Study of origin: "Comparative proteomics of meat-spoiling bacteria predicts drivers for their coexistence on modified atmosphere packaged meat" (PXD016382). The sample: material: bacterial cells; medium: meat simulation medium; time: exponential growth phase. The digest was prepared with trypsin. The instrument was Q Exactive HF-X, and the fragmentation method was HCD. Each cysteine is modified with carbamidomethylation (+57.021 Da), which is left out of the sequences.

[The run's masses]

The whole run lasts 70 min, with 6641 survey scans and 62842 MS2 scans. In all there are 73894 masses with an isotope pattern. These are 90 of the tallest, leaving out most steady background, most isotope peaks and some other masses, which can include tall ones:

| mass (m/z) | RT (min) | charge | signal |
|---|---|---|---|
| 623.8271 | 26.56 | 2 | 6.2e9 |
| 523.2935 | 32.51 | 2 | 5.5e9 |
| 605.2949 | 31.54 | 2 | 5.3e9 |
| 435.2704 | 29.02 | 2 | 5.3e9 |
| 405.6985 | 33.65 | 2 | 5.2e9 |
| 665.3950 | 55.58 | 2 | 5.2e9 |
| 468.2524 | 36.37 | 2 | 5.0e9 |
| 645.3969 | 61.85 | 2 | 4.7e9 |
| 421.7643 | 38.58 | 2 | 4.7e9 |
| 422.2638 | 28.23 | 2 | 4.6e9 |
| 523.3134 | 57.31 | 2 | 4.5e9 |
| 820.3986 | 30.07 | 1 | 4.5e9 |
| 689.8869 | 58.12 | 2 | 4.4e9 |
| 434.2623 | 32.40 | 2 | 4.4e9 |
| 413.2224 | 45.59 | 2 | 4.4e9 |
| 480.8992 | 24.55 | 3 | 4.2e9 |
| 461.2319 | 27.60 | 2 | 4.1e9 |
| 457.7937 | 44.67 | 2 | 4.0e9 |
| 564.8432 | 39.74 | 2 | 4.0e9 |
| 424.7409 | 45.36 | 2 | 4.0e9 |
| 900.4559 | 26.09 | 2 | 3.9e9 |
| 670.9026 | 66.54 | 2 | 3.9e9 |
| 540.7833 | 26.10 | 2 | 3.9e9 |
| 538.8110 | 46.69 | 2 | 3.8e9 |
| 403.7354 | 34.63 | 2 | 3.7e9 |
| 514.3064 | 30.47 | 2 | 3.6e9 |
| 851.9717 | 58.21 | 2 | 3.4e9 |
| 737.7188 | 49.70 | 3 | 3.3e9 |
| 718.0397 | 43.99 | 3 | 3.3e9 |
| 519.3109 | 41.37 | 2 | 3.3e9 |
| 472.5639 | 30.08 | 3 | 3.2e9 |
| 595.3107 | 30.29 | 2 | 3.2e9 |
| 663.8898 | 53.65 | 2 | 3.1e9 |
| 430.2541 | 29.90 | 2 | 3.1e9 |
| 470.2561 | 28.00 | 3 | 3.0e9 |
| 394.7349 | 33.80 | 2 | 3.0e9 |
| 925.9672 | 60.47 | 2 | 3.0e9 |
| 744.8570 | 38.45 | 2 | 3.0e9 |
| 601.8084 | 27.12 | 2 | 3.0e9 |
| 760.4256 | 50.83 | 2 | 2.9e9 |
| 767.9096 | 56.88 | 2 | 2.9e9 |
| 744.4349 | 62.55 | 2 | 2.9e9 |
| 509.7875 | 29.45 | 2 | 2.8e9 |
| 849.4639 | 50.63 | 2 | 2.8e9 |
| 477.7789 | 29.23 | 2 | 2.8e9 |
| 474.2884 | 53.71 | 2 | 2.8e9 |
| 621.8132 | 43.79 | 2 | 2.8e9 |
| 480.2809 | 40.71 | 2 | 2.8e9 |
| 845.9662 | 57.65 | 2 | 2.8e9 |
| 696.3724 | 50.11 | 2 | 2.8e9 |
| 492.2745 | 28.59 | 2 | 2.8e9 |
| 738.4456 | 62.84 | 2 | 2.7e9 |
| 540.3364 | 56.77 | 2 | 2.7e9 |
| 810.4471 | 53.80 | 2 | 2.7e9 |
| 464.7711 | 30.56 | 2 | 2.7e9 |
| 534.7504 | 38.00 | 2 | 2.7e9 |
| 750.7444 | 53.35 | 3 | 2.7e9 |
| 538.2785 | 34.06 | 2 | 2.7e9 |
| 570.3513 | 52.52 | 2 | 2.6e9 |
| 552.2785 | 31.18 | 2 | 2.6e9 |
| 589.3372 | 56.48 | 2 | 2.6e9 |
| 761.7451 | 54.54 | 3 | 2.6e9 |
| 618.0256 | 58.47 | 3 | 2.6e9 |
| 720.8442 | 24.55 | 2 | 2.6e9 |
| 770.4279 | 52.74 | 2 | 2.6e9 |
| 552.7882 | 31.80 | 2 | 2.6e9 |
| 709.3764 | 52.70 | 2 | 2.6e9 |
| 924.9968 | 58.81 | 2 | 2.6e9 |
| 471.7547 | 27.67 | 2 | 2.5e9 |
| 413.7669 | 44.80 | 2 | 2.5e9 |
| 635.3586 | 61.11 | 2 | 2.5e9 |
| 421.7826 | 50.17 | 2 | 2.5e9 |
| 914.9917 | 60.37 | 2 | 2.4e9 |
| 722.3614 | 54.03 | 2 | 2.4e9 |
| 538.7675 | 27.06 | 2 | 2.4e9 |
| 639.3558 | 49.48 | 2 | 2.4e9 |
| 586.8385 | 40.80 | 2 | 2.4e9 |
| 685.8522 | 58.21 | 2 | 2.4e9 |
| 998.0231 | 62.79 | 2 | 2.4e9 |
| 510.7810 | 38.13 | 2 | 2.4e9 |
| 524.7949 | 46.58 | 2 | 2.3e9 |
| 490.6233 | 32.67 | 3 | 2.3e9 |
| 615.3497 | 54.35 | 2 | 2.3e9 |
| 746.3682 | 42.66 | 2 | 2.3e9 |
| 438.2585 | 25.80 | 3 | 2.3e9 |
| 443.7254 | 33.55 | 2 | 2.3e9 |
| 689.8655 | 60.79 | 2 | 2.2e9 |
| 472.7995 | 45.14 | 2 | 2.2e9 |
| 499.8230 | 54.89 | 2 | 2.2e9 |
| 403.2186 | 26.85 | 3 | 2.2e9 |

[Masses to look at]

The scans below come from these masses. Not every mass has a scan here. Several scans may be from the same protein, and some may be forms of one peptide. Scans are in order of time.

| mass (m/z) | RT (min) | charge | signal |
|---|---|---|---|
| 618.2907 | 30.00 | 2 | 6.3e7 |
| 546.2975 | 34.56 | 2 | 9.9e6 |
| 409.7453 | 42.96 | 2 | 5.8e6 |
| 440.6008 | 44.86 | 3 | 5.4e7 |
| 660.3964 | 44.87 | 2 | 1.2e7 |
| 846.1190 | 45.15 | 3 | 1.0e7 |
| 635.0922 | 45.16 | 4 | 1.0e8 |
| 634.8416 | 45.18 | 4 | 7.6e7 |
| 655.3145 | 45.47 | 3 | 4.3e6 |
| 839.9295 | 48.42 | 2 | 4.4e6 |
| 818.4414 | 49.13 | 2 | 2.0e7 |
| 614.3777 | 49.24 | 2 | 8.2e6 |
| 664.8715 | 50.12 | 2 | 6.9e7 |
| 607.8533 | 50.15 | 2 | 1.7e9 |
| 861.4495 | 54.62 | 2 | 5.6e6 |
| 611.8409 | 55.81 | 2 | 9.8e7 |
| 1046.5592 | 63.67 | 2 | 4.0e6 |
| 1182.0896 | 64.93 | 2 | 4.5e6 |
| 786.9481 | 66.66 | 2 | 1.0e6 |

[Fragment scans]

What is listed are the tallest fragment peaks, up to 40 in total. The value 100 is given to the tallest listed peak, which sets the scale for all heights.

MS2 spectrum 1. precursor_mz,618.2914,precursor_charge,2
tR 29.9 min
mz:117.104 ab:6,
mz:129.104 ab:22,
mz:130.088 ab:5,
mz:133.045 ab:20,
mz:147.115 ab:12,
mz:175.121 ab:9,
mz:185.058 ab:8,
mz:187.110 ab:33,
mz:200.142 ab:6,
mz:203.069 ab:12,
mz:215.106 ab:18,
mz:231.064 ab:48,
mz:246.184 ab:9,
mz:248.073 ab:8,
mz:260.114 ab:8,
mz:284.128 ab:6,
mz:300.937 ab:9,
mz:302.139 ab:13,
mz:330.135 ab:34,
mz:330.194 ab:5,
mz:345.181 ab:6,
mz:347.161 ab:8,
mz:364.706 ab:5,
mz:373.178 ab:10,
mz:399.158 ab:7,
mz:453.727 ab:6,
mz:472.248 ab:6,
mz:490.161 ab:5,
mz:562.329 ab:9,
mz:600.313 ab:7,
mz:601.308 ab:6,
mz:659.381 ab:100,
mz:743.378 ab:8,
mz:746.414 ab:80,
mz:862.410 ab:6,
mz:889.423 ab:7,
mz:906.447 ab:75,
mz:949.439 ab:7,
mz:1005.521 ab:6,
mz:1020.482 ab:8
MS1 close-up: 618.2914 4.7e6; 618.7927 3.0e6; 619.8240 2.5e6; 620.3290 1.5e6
Assignment: DDVCSPGGSTIK
Confidence: 0.99
From: Pyrroline-5-carboxylate reductase (proC, A0AAW9JUV1)
Ion assignments:
* 147.115 = y1
* 562.329 = y6
* 659.381 = y7
* 330.194 = y7²⁺
* 746.414 = y8
* 906.447 = y9
* 453.727 = y9²⁺
* 1005.521 = y10
* 231.064 = b2
* 330.135 = b3
* 129.104 = y1-H2O
* 130.088 = y1-NH3
* 364.706 = y8-H2O²⁺
* 889.423 = y9-NH3
* 203.069 = a2
* 302.139 = a3
* 187.110 = DV-CO internal
* 215.106 = DV internal
* 248.073 = CS internal
* 133.045 = immonium C(cam)

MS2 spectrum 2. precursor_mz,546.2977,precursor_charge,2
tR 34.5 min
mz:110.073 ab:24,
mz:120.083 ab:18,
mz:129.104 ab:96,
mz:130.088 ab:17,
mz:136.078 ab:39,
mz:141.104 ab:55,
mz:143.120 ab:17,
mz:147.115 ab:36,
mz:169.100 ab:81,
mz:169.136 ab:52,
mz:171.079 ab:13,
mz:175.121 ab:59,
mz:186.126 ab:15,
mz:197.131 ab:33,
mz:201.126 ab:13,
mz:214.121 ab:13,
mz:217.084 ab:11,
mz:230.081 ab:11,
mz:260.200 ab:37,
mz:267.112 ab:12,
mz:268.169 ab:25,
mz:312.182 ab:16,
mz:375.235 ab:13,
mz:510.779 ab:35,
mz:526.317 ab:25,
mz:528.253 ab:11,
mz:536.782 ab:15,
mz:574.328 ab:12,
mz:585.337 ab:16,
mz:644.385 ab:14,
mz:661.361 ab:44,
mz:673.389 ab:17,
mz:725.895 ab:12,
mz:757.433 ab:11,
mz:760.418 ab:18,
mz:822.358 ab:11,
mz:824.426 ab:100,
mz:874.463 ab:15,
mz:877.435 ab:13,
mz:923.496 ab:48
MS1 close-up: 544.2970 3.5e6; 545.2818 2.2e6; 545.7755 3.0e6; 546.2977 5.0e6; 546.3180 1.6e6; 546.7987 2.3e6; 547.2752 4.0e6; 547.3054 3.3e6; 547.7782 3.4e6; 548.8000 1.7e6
Assignment: KSMIEQDIK
Confidence: 0.30
Lower-ranked matches: other [0.70]
From: Citrate lyase alpha chain (citF, A0AAW8RDZ9), if the peptide is right
Ion assignments:
* 147.115 = y1
* 260.200 = y2
* 130.088 = y1-NH3

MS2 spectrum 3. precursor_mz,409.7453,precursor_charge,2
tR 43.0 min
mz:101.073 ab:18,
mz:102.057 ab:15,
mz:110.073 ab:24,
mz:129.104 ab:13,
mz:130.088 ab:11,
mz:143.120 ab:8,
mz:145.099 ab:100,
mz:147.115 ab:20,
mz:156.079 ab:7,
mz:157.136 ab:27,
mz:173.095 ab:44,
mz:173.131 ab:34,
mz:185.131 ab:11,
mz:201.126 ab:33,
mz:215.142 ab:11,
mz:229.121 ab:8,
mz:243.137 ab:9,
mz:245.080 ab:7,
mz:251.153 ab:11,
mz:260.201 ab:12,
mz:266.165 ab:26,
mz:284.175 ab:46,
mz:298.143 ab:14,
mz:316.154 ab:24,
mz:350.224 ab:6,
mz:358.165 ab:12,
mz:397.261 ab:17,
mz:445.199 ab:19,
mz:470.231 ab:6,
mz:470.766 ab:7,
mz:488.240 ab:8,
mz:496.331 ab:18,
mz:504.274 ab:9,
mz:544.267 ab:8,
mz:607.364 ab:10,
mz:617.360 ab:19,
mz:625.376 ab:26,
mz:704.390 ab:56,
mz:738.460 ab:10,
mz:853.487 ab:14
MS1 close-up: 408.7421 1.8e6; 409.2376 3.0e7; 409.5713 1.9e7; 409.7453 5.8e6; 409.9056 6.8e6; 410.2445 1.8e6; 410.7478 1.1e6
Assignment: LSIEDLK with an M+1 precursor
Confidence: 0.60
Lower-ranked matches: ISLDEIK with an M+1 precursor [0.25]
The fragments do not clearly separate these candidates.
Ion assignments, taking the likeliest candidate:
* 147.115 = y1
* 260.201 = y2
* 504.274 = y4
* 617.360 = y5
* 704.390 = y6
* 201.126 = b2
* 129.104 = y1-H2O
* 130.088 = y1-NH3
* 173.131 = a2
* 358.165 = IED internal
* 445.199 = SIED internal
* 102.057 = immonium E

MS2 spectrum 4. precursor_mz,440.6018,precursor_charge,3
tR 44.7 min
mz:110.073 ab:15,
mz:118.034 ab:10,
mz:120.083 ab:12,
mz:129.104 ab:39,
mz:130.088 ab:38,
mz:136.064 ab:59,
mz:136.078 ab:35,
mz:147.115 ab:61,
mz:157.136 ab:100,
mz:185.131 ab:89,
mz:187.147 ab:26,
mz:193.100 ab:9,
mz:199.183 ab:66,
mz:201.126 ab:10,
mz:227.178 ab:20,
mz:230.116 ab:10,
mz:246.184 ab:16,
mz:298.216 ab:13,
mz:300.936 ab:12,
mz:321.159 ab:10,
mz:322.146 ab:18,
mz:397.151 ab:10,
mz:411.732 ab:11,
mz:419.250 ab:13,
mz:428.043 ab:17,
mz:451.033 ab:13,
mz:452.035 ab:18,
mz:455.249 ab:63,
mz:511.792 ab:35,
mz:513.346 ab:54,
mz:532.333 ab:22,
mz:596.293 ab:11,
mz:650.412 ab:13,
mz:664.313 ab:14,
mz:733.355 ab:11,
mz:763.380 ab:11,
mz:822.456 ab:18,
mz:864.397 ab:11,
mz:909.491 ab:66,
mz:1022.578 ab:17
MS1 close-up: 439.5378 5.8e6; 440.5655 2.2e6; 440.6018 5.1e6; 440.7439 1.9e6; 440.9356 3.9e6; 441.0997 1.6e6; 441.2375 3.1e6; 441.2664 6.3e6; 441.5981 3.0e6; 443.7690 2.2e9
Assignment: LALLSGDHPGIVK
Confidence: 0.99
From: Pyrroline-5-carboxylate reductase (proC, A0AAW9JUV1)
Ion assignments:
* 147.115 = y1
* 246.184 = y2
* 513.346 = y5
* 650.412 = y6
* 822.456 = y8
* 411.732 = y8²⁺
* 909.491 = y9
* 455.249 = y9²⁺
* 1022.578 = y10
* 511.792 = y10²⁺
* 185.131 = b2
* 298.216 = b3
* 129.104 = y1-H2O
* 130.088 = y1-NH3
* 157.136 = a2
* 199.183 = LL-CO internal
* 201.126 = LS internal
* 227.178 = LL internal
* 397.151 = SGDH internal
* 110.073 = immonium H

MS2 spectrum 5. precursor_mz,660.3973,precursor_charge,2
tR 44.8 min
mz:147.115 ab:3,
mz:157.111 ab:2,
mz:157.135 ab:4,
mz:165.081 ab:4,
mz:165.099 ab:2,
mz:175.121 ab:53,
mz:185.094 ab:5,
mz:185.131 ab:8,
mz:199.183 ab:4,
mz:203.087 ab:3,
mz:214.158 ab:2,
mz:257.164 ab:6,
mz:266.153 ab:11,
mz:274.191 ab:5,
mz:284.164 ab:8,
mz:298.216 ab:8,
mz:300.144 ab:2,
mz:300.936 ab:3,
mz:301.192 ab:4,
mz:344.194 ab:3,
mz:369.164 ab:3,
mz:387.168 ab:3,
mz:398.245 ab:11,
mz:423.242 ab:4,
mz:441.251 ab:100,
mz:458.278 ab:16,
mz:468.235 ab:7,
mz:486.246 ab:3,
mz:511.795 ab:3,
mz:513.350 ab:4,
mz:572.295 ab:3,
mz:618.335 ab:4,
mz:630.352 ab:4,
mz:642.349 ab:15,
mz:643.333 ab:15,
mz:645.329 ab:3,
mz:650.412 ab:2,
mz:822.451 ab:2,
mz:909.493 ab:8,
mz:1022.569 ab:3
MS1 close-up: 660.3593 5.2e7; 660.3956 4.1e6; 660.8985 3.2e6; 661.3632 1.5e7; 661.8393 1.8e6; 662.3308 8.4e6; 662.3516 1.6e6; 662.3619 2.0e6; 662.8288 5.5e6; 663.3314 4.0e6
Same neutral mass as scan 4, at another charge and at about the same time. Recurring here: scan 4's b3, y1, y5, y6, y8, y9, y10 and y10²⁺.
Assignment: LALLSGDHPGIVK
Confidence: 0.90
From: Pyrroline-5-carboxylate reductase (proC, A0AAW9JUV1)
Ion assignments:
* 147.115 = y1
* 513.350 = y5
* 650.412 = y6
* 822.451 = y8
* 909.493 = y9
* 1022.569 = y10
* 511.795 = y10²⁺
* 185.131 = b2
* 298.216 = b3
* 157.135 = a2

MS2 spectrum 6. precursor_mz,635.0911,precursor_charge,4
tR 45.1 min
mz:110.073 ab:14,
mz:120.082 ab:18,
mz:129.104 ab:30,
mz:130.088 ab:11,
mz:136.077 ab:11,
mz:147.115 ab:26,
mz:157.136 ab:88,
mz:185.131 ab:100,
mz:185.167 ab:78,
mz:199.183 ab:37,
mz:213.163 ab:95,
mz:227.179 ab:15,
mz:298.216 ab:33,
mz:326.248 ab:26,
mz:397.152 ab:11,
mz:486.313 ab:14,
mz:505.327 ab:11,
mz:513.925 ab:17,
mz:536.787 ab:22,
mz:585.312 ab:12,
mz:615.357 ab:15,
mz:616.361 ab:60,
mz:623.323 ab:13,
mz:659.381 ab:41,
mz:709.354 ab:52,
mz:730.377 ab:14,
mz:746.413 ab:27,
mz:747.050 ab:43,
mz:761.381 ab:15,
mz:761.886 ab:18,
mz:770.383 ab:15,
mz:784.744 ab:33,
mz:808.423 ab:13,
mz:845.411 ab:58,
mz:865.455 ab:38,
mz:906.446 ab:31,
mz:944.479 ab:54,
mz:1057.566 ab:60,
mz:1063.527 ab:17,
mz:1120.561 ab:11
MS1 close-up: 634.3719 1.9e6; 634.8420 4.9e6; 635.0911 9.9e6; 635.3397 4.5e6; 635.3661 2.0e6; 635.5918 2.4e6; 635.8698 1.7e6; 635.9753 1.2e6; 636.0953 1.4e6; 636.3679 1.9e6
Assignment: LALLSGDHPGIVKDDVCSPGGSTIK with an M+1 precursor
Confidence: 0.90
From: Pyrroline-5-carboxylate reductase (proC, A0AAW9JUV1)
Ion assignments:
* 147.115 = y1
* 659.381 = y7
* 746.413 = y8
* 906.446 = y9
* 865.455 = y17²⁺
* 1063.527 = y21²⁺
* 709.354 = y21³⁺
* 747.050 = y22³⁺
* 784.744 = y23³⁺
* 808.423 = y24³⁺
* 185.131 = b2
* 298.216 = b3
* 129.104 = y1-H2O
* 130.088 = y1-NH3
* 157.136 = a2
* 185.167 = IV-CO internal
* 199.183 = LL-CO internal
* 213.163 = IV internal
* 227.179 = LL internal
* 397.152 = SGDH internal
* 110.073 = immonium H

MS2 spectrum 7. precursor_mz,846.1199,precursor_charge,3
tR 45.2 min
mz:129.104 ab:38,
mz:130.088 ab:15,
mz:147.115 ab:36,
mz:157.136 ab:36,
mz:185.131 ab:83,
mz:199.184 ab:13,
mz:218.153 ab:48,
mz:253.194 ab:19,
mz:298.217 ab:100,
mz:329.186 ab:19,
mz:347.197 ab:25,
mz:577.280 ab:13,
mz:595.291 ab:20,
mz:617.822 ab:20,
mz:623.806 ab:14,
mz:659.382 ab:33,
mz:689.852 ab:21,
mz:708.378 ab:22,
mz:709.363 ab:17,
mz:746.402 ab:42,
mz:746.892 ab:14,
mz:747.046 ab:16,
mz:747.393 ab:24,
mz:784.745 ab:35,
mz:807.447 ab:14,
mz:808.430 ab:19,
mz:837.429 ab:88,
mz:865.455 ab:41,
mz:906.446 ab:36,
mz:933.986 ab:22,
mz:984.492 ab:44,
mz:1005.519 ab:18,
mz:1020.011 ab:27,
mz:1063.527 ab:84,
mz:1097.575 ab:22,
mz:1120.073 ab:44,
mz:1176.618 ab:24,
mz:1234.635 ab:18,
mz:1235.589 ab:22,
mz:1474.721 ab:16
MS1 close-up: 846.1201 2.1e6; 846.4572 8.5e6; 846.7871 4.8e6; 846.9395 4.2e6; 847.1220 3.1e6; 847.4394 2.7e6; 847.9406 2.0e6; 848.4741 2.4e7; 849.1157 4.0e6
Relative to scan 4, the neutral mass is about 1216.55 Da heavier. Shared peaks include that scan's b2, b3 and y1. Shifted by that mass, divided by the ion's charge: that scan's y8²⁺ to 1020.011 (y20²⁺ here), y9²⁺ to 1063.527 (y21²⁺ here), y10²⁺ to 1120.073 (y22²⁺ here).
Assignment: LALLSGDHPGIVKDDVCSPGGSTIK
Confidence: 0.90
From: Pyrroline-5-carboxylate reductase (proC, A0AAW9JUV1)
Ion assignments:
* 147.115 = y1
* 659.382 = y7
* 906.446 = y9
* 1005.519 = y10
* 865.455 = y17²⁺
* 933.986 = y18²⁺
* 1020.011 = y20²⁺
* 1063.527 = y21²⁺
* 1120.073 = y22²⁺
* 747.046 = y22³⁺
* 1176.618 = y23²⁺
* 784.745 = y23³⁺
* 185.131 = b2
* 298.217 = b3
* 807.447 = b8
* 129.104 = y1-H2O
* 130.088 = y1-NH3
* 157.136 = a2
Looks chimeric with: EALGSHIYNNFVEAK [z=2] - y2 218.153, y3 347.197, b6 595.291, b7 708.378, y8 984.492, y9 1097.575, y10 1234.635, b13 1474.721

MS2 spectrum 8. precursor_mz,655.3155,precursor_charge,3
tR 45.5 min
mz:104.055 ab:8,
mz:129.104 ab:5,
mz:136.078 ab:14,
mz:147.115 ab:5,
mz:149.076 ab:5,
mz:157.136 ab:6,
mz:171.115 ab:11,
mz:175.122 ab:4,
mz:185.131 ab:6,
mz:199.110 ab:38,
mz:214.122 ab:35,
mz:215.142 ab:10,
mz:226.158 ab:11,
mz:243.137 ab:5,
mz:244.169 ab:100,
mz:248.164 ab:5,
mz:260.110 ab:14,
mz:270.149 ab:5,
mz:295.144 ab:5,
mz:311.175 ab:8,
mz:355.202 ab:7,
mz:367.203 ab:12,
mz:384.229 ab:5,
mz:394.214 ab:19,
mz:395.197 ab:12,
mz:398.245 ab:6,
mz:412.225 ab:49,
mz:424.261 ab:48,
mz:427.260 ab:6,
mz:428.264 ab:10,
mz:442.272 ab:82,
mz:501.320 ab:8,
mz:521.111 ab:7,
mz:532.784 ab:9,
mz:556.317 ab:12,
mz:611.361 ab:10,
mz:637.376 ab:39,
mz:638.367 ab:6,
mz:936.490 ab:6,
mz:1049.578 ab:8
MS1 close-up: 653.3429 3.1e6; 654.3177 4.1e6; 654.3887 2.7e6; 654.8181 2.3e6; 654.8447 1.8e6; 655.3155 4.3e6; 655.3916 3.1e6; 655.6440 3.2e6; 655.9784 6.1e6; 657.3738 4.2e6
Assignment: no confident match

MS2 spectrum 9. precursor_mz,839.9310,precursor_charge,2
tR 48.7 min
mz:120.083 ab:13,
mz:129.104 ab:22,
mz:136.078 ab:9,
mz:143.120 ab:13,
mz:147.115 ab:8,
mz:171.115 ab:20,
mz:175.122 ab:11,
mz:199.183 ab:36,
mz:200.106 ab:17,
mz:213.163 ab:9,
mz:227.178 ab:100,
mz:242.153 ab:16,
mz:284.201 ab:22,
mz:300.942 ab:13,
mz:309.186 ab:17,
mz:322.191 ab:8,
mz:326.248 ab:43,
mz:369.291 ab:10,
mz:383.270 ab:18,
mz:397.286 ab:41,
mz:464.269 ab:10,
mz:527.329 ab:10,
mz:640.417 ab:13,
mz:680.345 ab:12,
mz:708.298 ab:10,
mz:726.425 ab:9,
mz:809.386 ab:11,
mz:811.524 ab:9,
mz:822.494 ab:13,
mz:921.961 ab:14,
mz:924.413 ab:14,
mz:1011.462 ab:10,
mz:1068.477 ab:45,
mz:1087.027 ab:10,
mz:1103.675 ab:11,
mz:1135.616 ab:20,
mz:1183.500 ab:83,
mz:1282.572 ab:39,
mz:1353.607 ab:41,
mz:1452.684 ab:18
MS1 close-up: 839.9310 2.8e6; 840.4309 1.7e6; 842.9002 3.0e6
Assignment: ILVAVDGSDESEAAFR
Confidence: 0.99
From: Universal stress protein (RAK27_07075, A0AAW9JS30)
Ion assignments:
* 175.122 = y1
* 322.191 = y2
* 464.269 = y4
* 680.345 = y6
* 809.386 = y7
* 924.413 = y8
* 1011.462 = y9
* 1068.477 = y10
* 1183.500 = y11
* 1282.572 = y12
* 1353.607 = y13
* 1452.684 = y14
* 227.178 = b2
* 326.248 = b3
* 397.286 = b4
* 199.183 = a2
* 369.291 = a4
* 143.120 = VA-CO internal
* 171.115 = VA internal
* 213.163 = LV internal
* 284.201 = LVA internal
* 383.270 = LVAV internal
* 120.083 = immonium F

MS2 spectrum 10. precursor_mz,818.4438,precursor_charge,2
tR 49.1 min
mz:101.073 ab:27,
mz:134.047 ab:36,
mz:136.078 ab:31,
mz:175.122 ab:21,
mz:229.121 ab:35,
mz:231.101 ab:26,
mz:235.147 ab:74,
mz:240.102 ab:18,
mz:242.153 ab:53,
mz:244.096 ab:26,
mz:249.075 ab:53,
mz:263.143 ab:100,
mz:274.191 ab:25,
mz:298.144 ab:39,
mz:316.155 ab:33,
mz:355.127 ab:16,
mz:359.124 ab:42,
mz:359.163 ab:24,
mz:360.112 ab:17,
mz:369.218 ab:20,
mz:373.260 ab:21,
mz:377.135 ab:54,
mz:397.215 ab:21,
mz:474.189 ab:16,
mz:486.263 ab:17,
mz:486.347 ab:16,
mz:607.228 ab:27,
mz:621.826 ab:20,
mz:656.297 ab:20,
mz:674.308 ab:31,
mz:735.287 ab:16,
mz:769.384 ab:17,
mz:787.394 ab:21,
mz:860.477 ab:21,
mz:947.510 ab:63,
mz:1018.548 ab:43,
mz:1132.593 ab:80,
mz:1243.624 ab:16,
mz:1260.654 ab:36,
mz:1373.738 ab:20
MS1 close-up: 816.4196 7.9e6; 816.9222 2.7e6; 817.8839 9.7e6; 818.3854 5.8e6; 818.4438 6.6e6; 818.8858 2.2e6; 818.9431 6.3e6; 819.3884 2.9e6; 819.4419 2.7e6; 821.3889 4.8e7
Assignment: YVIQNASCDVLVVR
Confidence: 0.99
From: Universal stress protein (RAK27_07075, A0AAW9JS30)
Ion assignments:
* 175.122 = y1
* 274.191 = y2
* 373.260 = y3
* 486.347 = y4
* 860.477 = y7
* 947.510 = y8
* 1018.548 = y9
* 1132.593 = y10
* 1260.654 = y11
* 1373.738 = y12
* 263.143 = b2
* 1243.624 = y11-NH3
* 621.826 = y11-H2O²⁺
* 235.147 = a2
* 242.153 = IQ internal
* 101.073 = immonium Q
* 136.078 = immonium Y
Looks chimeric with: IDSVSGDILQTEQDD [z=2] - y1 134.047, b2 229.121, y2 249.075, b3 316.155, y3 377.135, y5 607.228, b7 674.308, y6 735.287, b8 787.394

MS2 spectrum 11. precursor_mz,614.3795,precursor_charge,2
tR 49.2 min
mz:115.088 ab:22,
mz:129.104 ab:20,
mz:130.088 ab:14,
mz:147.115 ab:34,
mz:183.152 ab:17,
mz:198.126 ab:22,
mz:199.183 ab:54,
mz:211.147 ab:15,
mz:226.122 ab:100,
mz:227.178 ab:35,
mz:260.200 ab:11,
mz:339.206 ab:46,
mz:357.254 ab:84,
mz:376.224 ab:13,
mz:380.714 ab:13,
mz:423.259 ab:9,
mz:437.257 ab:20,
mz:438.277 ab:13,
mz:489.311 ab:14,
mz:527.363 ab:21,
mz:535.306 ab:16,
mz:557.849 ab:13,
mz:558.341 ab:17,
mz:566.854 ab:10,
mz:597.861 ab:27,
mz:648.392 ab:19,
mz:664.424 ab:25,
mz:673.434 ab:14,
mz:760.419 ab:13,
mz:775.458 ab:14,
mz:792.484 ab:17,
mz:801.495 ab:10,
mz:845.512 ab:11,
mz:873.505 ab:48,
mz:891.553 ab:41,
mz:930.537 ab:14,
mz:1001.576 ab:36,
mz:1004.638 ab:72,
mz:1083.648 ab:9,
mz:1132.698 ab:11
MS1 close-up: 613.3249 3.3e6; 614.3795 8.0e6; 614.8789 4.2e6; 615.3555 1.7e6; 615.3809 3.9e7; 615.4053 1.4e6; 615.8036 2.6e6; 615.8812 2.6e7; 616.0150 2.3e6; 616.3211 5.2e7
Assignment: LLAEQAILGTAK
Confidence: 0.99
From: Pyrroline-5-carboxylate reductase (proC, A0AAW9JUV1)
Ion assignments:
* 147.115 = y1
* 376.224 = y4
* 489.311 = y5
* 673.434 = y7
* 801.495 = y8
* 930.537 = y9
* 1001.576 = y10
* 227.178 = b2
* 129.104 = y1-H2O
* 130.088 = y1-NH3
* 199.183 = a2

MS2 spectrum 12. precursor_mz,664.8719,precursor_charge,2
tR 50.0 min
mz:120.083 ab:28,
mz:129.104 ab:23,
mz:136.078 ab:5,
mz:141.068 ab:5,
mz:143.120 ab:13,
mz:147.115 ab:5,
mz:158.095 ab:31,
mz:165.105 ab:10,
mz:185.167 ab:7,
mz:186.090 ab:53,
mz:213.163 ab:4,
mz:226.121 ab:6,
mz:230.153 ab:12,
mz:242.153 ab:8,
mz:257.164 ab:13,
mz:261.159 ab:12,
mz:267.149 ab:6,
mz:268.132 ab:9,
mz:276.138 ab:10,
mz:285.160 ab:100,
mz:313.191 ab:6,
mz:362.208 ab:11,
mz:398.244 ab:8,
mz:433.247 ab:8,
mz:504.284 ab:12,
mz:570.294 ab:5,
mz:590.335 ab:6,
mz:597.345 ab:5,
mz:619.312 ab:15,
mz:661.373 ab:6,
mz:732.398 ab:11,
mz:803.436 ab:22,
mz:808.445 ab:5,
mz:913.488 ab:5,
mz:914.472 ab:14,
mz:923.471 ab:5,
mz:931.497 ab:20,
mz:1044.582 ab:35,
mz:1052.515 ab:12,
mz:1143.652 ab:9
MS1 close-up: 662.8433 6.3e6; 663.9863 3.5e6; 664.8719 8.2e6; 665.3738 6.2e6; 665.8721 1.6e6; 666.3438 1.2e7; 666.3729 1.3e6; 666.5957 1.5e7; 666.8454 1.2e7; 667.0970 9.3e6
Assignment: NAVIQAIDAATKN
Confidence: 0.99
From: Pyrroline-5-carboxylate reductase (proC, A0AAW9JUV1)
Ion assignments:
* 261.159 = y2
* 362.208 = y3
* 433.247 = y4
* 504.284 = y5
* 619.312 = y6
* 732.398 = y7
* 803.436 = y8
* 931.497 = y9
* 1044.582 = y10
* 1143.652 = y11
* 186.090 = b2
* 285.160 = b3
* 398.244 = b4
* 597.345 = b6
* 913.488 = y9-H2O
* 914.472 = y9-NH3
* 267.149 = b3-H2O
* 268.132 = b3-NH3
* 590.335 = b12-NH3²⁺
* 158.095 = a2
* 257.164 = a3
* 185.167 = VI-CO internal
* 213.163 = VI internal
* 230.153 = TK internal
* 242.153 = IQ internal
* 313.191 = IQA internal
Looks chimeric with: FQEDFAAAATTR [z=2] - b2 276.138, y7 661.373, y8 808.445, y9 923.471, y10 1052.515

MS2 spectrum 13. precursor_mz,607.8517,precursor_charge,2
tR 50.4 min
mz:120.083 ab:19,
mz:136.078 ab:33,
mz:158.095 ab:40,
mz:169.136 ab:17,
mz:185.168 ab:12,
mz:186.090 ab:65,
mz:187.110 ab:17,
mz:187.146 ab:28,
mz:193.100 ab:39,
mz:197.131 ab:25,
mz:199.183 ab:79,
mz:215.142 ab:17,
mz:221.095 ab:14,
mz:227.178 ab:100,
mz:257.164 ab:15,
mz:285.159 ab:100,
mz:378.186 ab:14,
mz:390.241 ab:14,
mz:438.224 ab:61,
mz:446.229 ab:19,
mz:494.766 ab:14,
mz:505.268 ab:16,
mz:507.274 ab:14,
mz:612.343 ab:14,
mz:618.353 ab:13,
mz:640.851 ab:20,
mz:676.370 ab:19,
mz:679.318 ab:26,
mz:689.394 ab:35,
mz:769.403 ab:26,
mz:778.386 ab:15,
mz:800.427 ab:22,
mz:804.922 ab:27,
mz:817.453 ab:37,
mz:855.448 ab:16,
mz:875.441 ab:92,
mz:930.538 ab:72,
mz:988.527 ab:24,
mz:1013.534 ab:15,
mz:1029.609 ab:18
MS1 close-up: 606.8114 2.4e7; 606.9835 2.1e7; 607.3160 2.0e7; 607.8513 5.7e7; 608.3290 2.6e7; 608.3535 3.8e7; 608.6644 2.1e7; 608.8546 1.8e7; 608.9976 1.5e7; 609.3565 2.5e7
Against scan 12, this peptide measures about 114.04 Da lighter. Recurring here: that scan's b2 and b3. Moved by the same mass: that scan's y5 to 390.241 (y4 here), y6 to 505.268 (y5 here), y7 to 618.353 (y6 here), y8 to 689.394 (y7 here), y9 to 817.453 (y8 here).
Assignment: NAVIQAIDAATK
Confidence: 0.99
From: Pyrroline-5-carboxylate reductase (proC, A0AAW9JUV1)
Ion assignments:
* 390.241 = y4
* 505.268 = y5
* 618.353 = y6
* 689.394 = y7
* 817.453 = y8
* 930.538 = y9
* 1029.609 = y10
* 186.090 = b2
* 285.159 = b3
* 800.427 = y8-NH3
* 158.095 = a2
* 257.164 = a3
Looks chimeric with: LILPVDSVCAK [z=2] - b2 227.178, y3 378.186, y6 679.318, y7 778.386, y8 875.441, y9 988.527

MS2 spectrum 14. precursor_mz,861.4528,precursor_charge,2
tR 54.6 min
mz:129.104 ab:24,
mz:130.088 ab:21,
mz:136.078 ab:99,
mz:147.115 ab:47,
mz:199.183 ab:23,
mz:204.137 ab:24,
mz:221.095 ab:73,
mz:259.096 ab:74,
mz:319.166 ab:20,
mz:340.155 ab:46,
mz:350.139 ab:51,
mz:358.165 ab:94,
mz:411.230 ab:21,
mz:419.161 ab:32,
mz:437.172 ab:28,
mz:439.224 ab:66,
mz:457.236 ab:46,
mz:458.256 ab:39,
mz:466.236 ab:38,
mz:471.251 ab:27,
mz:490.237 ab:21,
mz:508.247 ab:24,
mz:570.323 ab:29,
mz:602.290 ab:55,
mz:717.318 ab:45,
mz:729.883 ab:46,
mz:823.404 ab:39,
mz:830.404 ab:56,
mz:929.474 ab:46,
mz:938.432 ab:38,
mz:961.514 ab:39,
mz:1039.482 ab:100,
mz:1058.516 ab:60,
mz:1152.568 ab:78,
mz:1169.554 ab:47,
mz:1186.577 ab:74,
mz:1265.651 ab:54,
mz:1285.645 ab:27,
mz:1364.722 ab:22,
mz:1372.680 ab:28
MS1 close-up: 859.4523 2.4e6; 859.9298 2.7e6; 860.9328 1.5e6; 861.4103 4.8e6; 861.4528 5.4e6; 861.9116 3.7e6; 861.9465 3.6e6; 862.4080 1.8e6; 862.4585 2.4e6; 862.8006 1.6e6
Assignment: EEVVLLTDGSNVFDGK
Confidence: 0.90
From: Lipoprotein (RAK27_04795, A0AAW9K3Z5)
Ion assignments:
* 147.115 = y1
* 204.137 = y2
* 319.166 = y3
* 466.236 = y4
* 823.404 = y8
* 938.432 = y9
* 1039.482 = y10
* 1152.568 = y11
* 1265.651 = y12
* 1364.722 = y13
* 259.096 = b2
* 358.165 = b3
* 457.236 = b4
* 570.323 = b5
* 129.104 = y1-H2O
* 130.088 = y1-NH3
* 340.155 = b3-H2O
* 439.224 = b4-H2O

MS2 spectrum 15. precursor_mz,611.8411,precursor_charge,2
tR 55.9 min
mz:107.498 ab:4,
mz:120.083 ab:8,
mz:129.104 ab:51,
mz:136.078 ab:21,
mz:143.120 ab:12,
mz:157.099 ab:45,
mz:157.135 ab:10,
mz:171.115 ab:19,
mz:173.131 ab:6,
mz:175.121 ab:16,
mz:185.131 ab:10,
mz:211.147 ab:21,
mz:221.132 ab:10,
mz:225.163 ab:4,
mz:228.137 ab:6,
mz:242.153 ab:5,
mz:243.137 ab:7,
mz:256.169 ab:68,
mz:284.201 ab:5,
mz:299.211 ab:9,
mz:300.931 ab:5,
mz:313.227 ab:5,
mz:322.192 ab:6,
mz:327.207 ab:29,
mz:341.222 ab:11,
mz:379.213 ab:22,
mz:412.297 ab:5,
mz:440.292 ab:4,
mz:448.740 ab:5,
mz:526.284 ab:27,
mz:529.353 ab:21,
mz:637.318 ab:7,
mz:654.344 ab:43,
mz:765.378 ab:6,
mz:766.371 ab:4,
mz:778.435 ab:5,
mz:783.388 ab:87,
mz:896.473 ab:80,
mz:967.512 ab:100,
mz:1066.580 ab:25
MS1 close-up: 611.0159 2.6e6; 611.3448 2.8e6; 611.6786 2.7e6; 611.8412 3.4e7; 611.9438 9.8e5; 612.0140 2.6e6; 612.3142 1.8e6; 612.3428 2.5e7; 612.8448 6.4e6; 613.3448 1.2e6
Assignment: GVVALEQFGFR
Confidence: 0.99
From: Pyrroline-5-carboxylate reductase (proC, A0AAW9JUV1)
Ion assignments:
* 175.121 = y1
* 322.192 = y2
* 379.213 = y3
* 526.284 = y4
* 654.344 = y5
* 783.388 = y6
* 896.473 = y7
* 448.740 = y7²⁺
* 967.512 = y8
* 1066.580 = y9
* 157.099 = b2
* 256.169 = b3
* 327.207 = b4
* 440.292 = b5
* 637.318 = y5-NH3
* 765.378 = y6-H2O
* 129.104 = a2
* 299.211 = a4
* 412.297 = a5
* 143.120 = VA-CO internal
* 157.135 = AL-CO internal
* 171.115 = VA internal
* 185.131 = AL internal
* 243.137 = LE internal
* 284.201 = VAL internal
* 120.083 = immonium F

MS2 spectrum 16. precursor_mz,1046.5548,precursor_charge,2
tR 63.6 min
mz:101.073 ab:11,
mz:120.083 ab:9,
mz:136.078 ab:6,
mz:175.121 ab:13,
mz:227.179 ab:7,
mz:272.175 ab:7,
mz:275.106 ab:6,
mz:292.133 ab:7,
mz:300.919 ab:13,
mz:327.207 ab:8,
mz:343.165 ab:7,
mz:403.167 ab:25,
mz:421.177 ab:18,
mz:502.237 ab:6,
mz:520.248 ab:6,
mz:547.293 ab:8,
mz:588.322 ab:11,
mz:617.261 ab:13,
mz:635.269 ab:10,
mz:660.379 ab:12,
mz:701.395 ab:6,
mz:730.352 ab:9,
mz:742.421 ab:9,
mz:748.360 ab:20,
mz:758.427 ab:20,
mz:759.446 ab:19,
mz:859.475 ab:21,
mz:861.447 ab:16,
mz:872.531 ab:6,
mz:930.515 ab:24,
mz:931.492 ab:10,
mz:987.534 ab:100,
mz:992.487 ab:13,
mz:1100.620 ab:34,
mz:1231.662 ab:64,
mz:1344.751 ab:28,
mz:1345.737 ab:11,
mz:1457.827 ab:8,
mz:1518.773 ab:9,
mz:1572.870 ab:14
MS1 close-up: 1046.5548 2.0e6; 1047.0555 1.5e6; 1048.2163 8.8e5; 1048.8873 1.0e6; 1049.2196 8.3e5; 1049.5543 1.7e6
Assignment: EYQVDLIMLGATGLNAVER
Confidence: 0.99
From: Universal stress protein (RAK27_07075, A0AAW9JS30)
Ion assignments:
* 175.121 = y1
* 588.322 = y5
* 701.395 = y6
* 758.427 = y7
* 859.475 = y8
* 930.515 = y9
* 987.534 = y10
* 1100.620 = y11
* 1231.662 = y12
* 1344.751 = y13
* 1457.827 = y14
* 1572.870 = y15
* 421.177 = b3
* 520.248 = b4
* 635.269 = b5
* 748.360 = b6
* 861.447 = b7
* 992.487 = b8
* 275.106 = b2-H2O
* 403.167 = b3-H2O
* 502.237 = b4-H2O
* 617.261 = b5-H2O
* 730.352 = b6-H2O
* 227.179 = LI internal
* 292.133 = YQ internal
* 343.165 = QVD internal
* 101.073 = immonium Q
* 136.078 = immonium Y

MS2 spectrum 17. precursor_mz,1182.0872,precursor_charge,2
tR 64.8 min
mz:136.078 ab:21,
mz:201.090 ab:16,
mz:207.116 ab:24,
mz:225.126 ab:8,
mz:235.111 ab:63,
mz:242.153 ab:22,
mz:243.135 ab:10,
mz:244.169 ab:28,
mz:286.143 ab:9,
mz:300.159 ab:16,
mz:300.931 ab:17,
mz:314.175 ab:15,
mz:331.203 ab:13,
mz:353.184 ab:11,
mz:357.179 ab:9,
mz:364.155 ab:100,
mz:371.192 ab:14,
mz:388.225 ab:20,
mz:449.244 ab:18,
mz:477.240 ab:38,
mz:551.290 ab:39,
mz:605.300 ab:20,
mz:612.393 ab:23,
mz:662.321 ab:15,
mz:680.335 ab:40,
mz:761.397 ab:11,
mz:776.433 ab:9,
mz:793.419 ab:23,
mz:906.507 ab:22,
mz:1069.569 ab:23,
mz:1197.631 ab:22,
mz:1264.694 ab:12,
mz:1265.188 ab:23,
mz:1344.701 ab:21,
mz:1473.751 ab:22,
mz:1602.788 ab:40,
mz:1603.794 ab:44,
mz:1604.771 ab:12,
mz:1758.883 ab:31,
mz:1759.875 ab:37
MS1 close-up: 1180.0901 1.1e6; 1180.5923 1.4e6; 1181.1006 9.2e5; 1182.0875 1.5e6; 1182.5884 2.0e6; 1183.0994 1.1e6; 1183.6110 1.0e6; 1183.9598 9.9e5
Assignment: YAELQGVEEFQYLIEYGSPK
Confidence: 0.99
From: Universal stress protein (RAK27_07075, A0AAW9JS30)
Ion assignments:
* 244.169 = y2
* 331.203 = y3
* 388.225 = y4
* 551.290 = y5
* 680.335 = y6
* 793.419 = y7
* 906.507 = y8
* 1069.569 = y9
* 1197.631 = y10
* 1344.701 = y11
* 1473.751 = y12
* 1602.788 = y13
* 1758.883 = y15
* 235.111 = b2
* 364.155 = b3
* 477.240 = b4
* 605.300 = b5
* 662.321 = b6
* 761.397 = b7
* 314.175 = y3-NH3
* 207.116 = a2
* 449.244 = a4
* 201.090 = AE internal
* 242.153 = LQ internal
* 286.143 = GVE internal
* 136.078 = immonium Y
* 1603.794 = y13 iso1
* 1759.875 = y15 iso1

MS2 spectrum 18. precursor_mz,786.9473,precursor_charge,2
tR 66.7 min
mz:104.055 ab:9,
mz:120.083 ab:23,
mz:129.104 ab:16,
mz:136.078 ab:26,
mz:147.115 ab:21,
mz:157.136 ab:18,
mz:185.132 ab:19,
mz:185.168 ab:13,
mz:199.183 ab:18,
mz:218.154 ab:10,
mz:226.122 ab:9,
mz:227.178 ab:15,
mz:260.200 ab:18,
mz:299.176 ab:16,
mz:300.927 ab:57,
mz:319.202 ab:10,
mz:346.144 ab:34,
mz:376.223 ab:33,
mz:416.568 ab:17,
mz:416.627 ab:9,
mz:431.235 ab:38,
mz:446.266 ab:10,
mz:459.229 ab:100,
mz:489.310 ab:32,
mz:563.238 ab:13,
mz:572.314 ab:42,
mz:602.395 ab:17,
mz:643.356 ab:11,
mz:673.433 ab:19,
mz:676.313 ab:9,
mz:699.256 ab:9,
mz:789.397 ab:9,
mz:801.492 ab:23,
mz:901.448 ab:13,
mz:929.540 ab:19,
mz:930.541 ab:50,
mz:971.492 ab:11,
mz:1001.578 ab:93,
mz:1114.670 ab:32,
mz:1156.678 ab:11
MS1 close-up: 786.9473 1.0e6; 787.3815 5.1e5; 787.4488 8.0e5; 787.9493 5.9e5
Relative to scan 11, this peptide measures about 345.14 Da heavier. Recurring here: that scan's y1, y4, y5, y7, y8, y9 and y10. Shifted by that mass: scan 11's b2 to 572.314 (b5 here).
Assignment: (-17.03)-QAYLLAEQAILGTAK
Confidence: 0.99
From: Pyrroline-5-carboxylate reductase (proC, A0AAW9JUV1)
Ion assignments:
* 147.115 = y1
* 218.154 = y2
* 319.202 = y3
* 376.223 = y4
* 489.310 = y5
* 602.395 = y6
* 673.433 = y7
* 801.492 = y8
* 930.541 = y9
* 1001.578 = y10
* 1114.670 = y11
* 346.144 = b3
* 459.229 = b4
* 572.314 = b5
* 643.356 = b6
* 971.492 = b9
* 129.104 = y1-H2O
* 431.235 = a4
* 157.136 = LA-CO internal
* 185.132 = LA internal
* 199.183 = LL-CO internal
* 227.178 = LL internal
* 136.078 = immonium Y

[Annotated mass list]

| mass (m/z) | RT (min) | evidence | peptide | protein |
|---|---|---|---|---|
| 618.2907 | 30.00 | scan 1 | DDVCSPGGSTIK | proC |
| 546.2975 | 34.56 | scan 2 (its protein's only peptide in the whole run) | KSMIEQDIK (only a guess) | citF, if the peptide is right (rests on one peptide) |
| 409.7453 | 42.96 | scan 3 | LSIEDLK with an M+1 precursor (uncertain) | - |
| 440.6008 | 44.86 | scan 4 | LALLSGDHPGIVK | proC |
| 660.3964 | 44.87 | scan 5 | LALLSGDHPGIVK | proC |
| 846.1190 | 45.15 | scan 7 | LALLSGDHPGIVKDDVCSPGGSTIK | proC |
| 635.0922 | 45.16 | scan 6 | LALLSGDHPGIVKDDVCSPGGSTIK with an M+1 precursor | proC |
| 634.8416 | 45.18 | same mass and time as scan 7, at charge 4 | LALLSGDHPGIVKDDVCSPGGSTIK | proC |
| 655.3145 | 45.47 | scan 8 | unknown | - |
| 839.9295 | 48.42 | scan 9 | ILVAVDGSDESEAAFR | Universal stress protein (A0AAW9JS30) |
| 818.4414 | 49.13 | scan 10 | YVIQNASCDVLVVR | Universal stress protein (A0AAW9JS30) |
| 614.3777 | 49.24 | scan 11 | LLAEQAILGTAK | proC |
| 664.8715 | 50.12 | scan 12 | NAVIQAIDAATKN | proC |
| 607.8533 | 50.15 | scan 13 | NAVIQAIDAATK | proC |
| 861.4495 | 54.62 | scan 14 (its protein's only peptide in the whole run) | EEVVLLTDGSNVFDGK | Lipoprotein (A0AAW9K3Z5) (rests on one peptide) |
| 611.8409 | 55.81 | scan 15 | GVVALEQFGFR | proC |
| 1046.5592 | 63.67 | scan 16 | EYQVDLIMLGATGLNAVER | Universal stress protein (A0AAW9JS30) |
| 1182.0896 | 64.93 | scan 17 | YAELQGVEEFQYLIEYGSPK | Universal stress protein (A0AAW9JS30) |
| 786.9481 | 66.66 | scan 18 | (-17.03)-QAYLLAEQAILGTAK | proC |

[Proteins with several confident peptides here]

- Scans 1, 4, 5, 6, 7, 11, 12, 13, 15 and 18: 8 peptides of Pyrroline-5-carboxylate reductase (proC, A0AAW9JUV1). These scans cover residues 204-267 of its 267 residues.
- Scans 9, 10, 16 and 17: 4 peptides of Universal stress protein (RAK27_07075, A0AAW9JS30). These scans cover residues 8-23, 75-94, 104-122 and 131-144 of its 154 residues.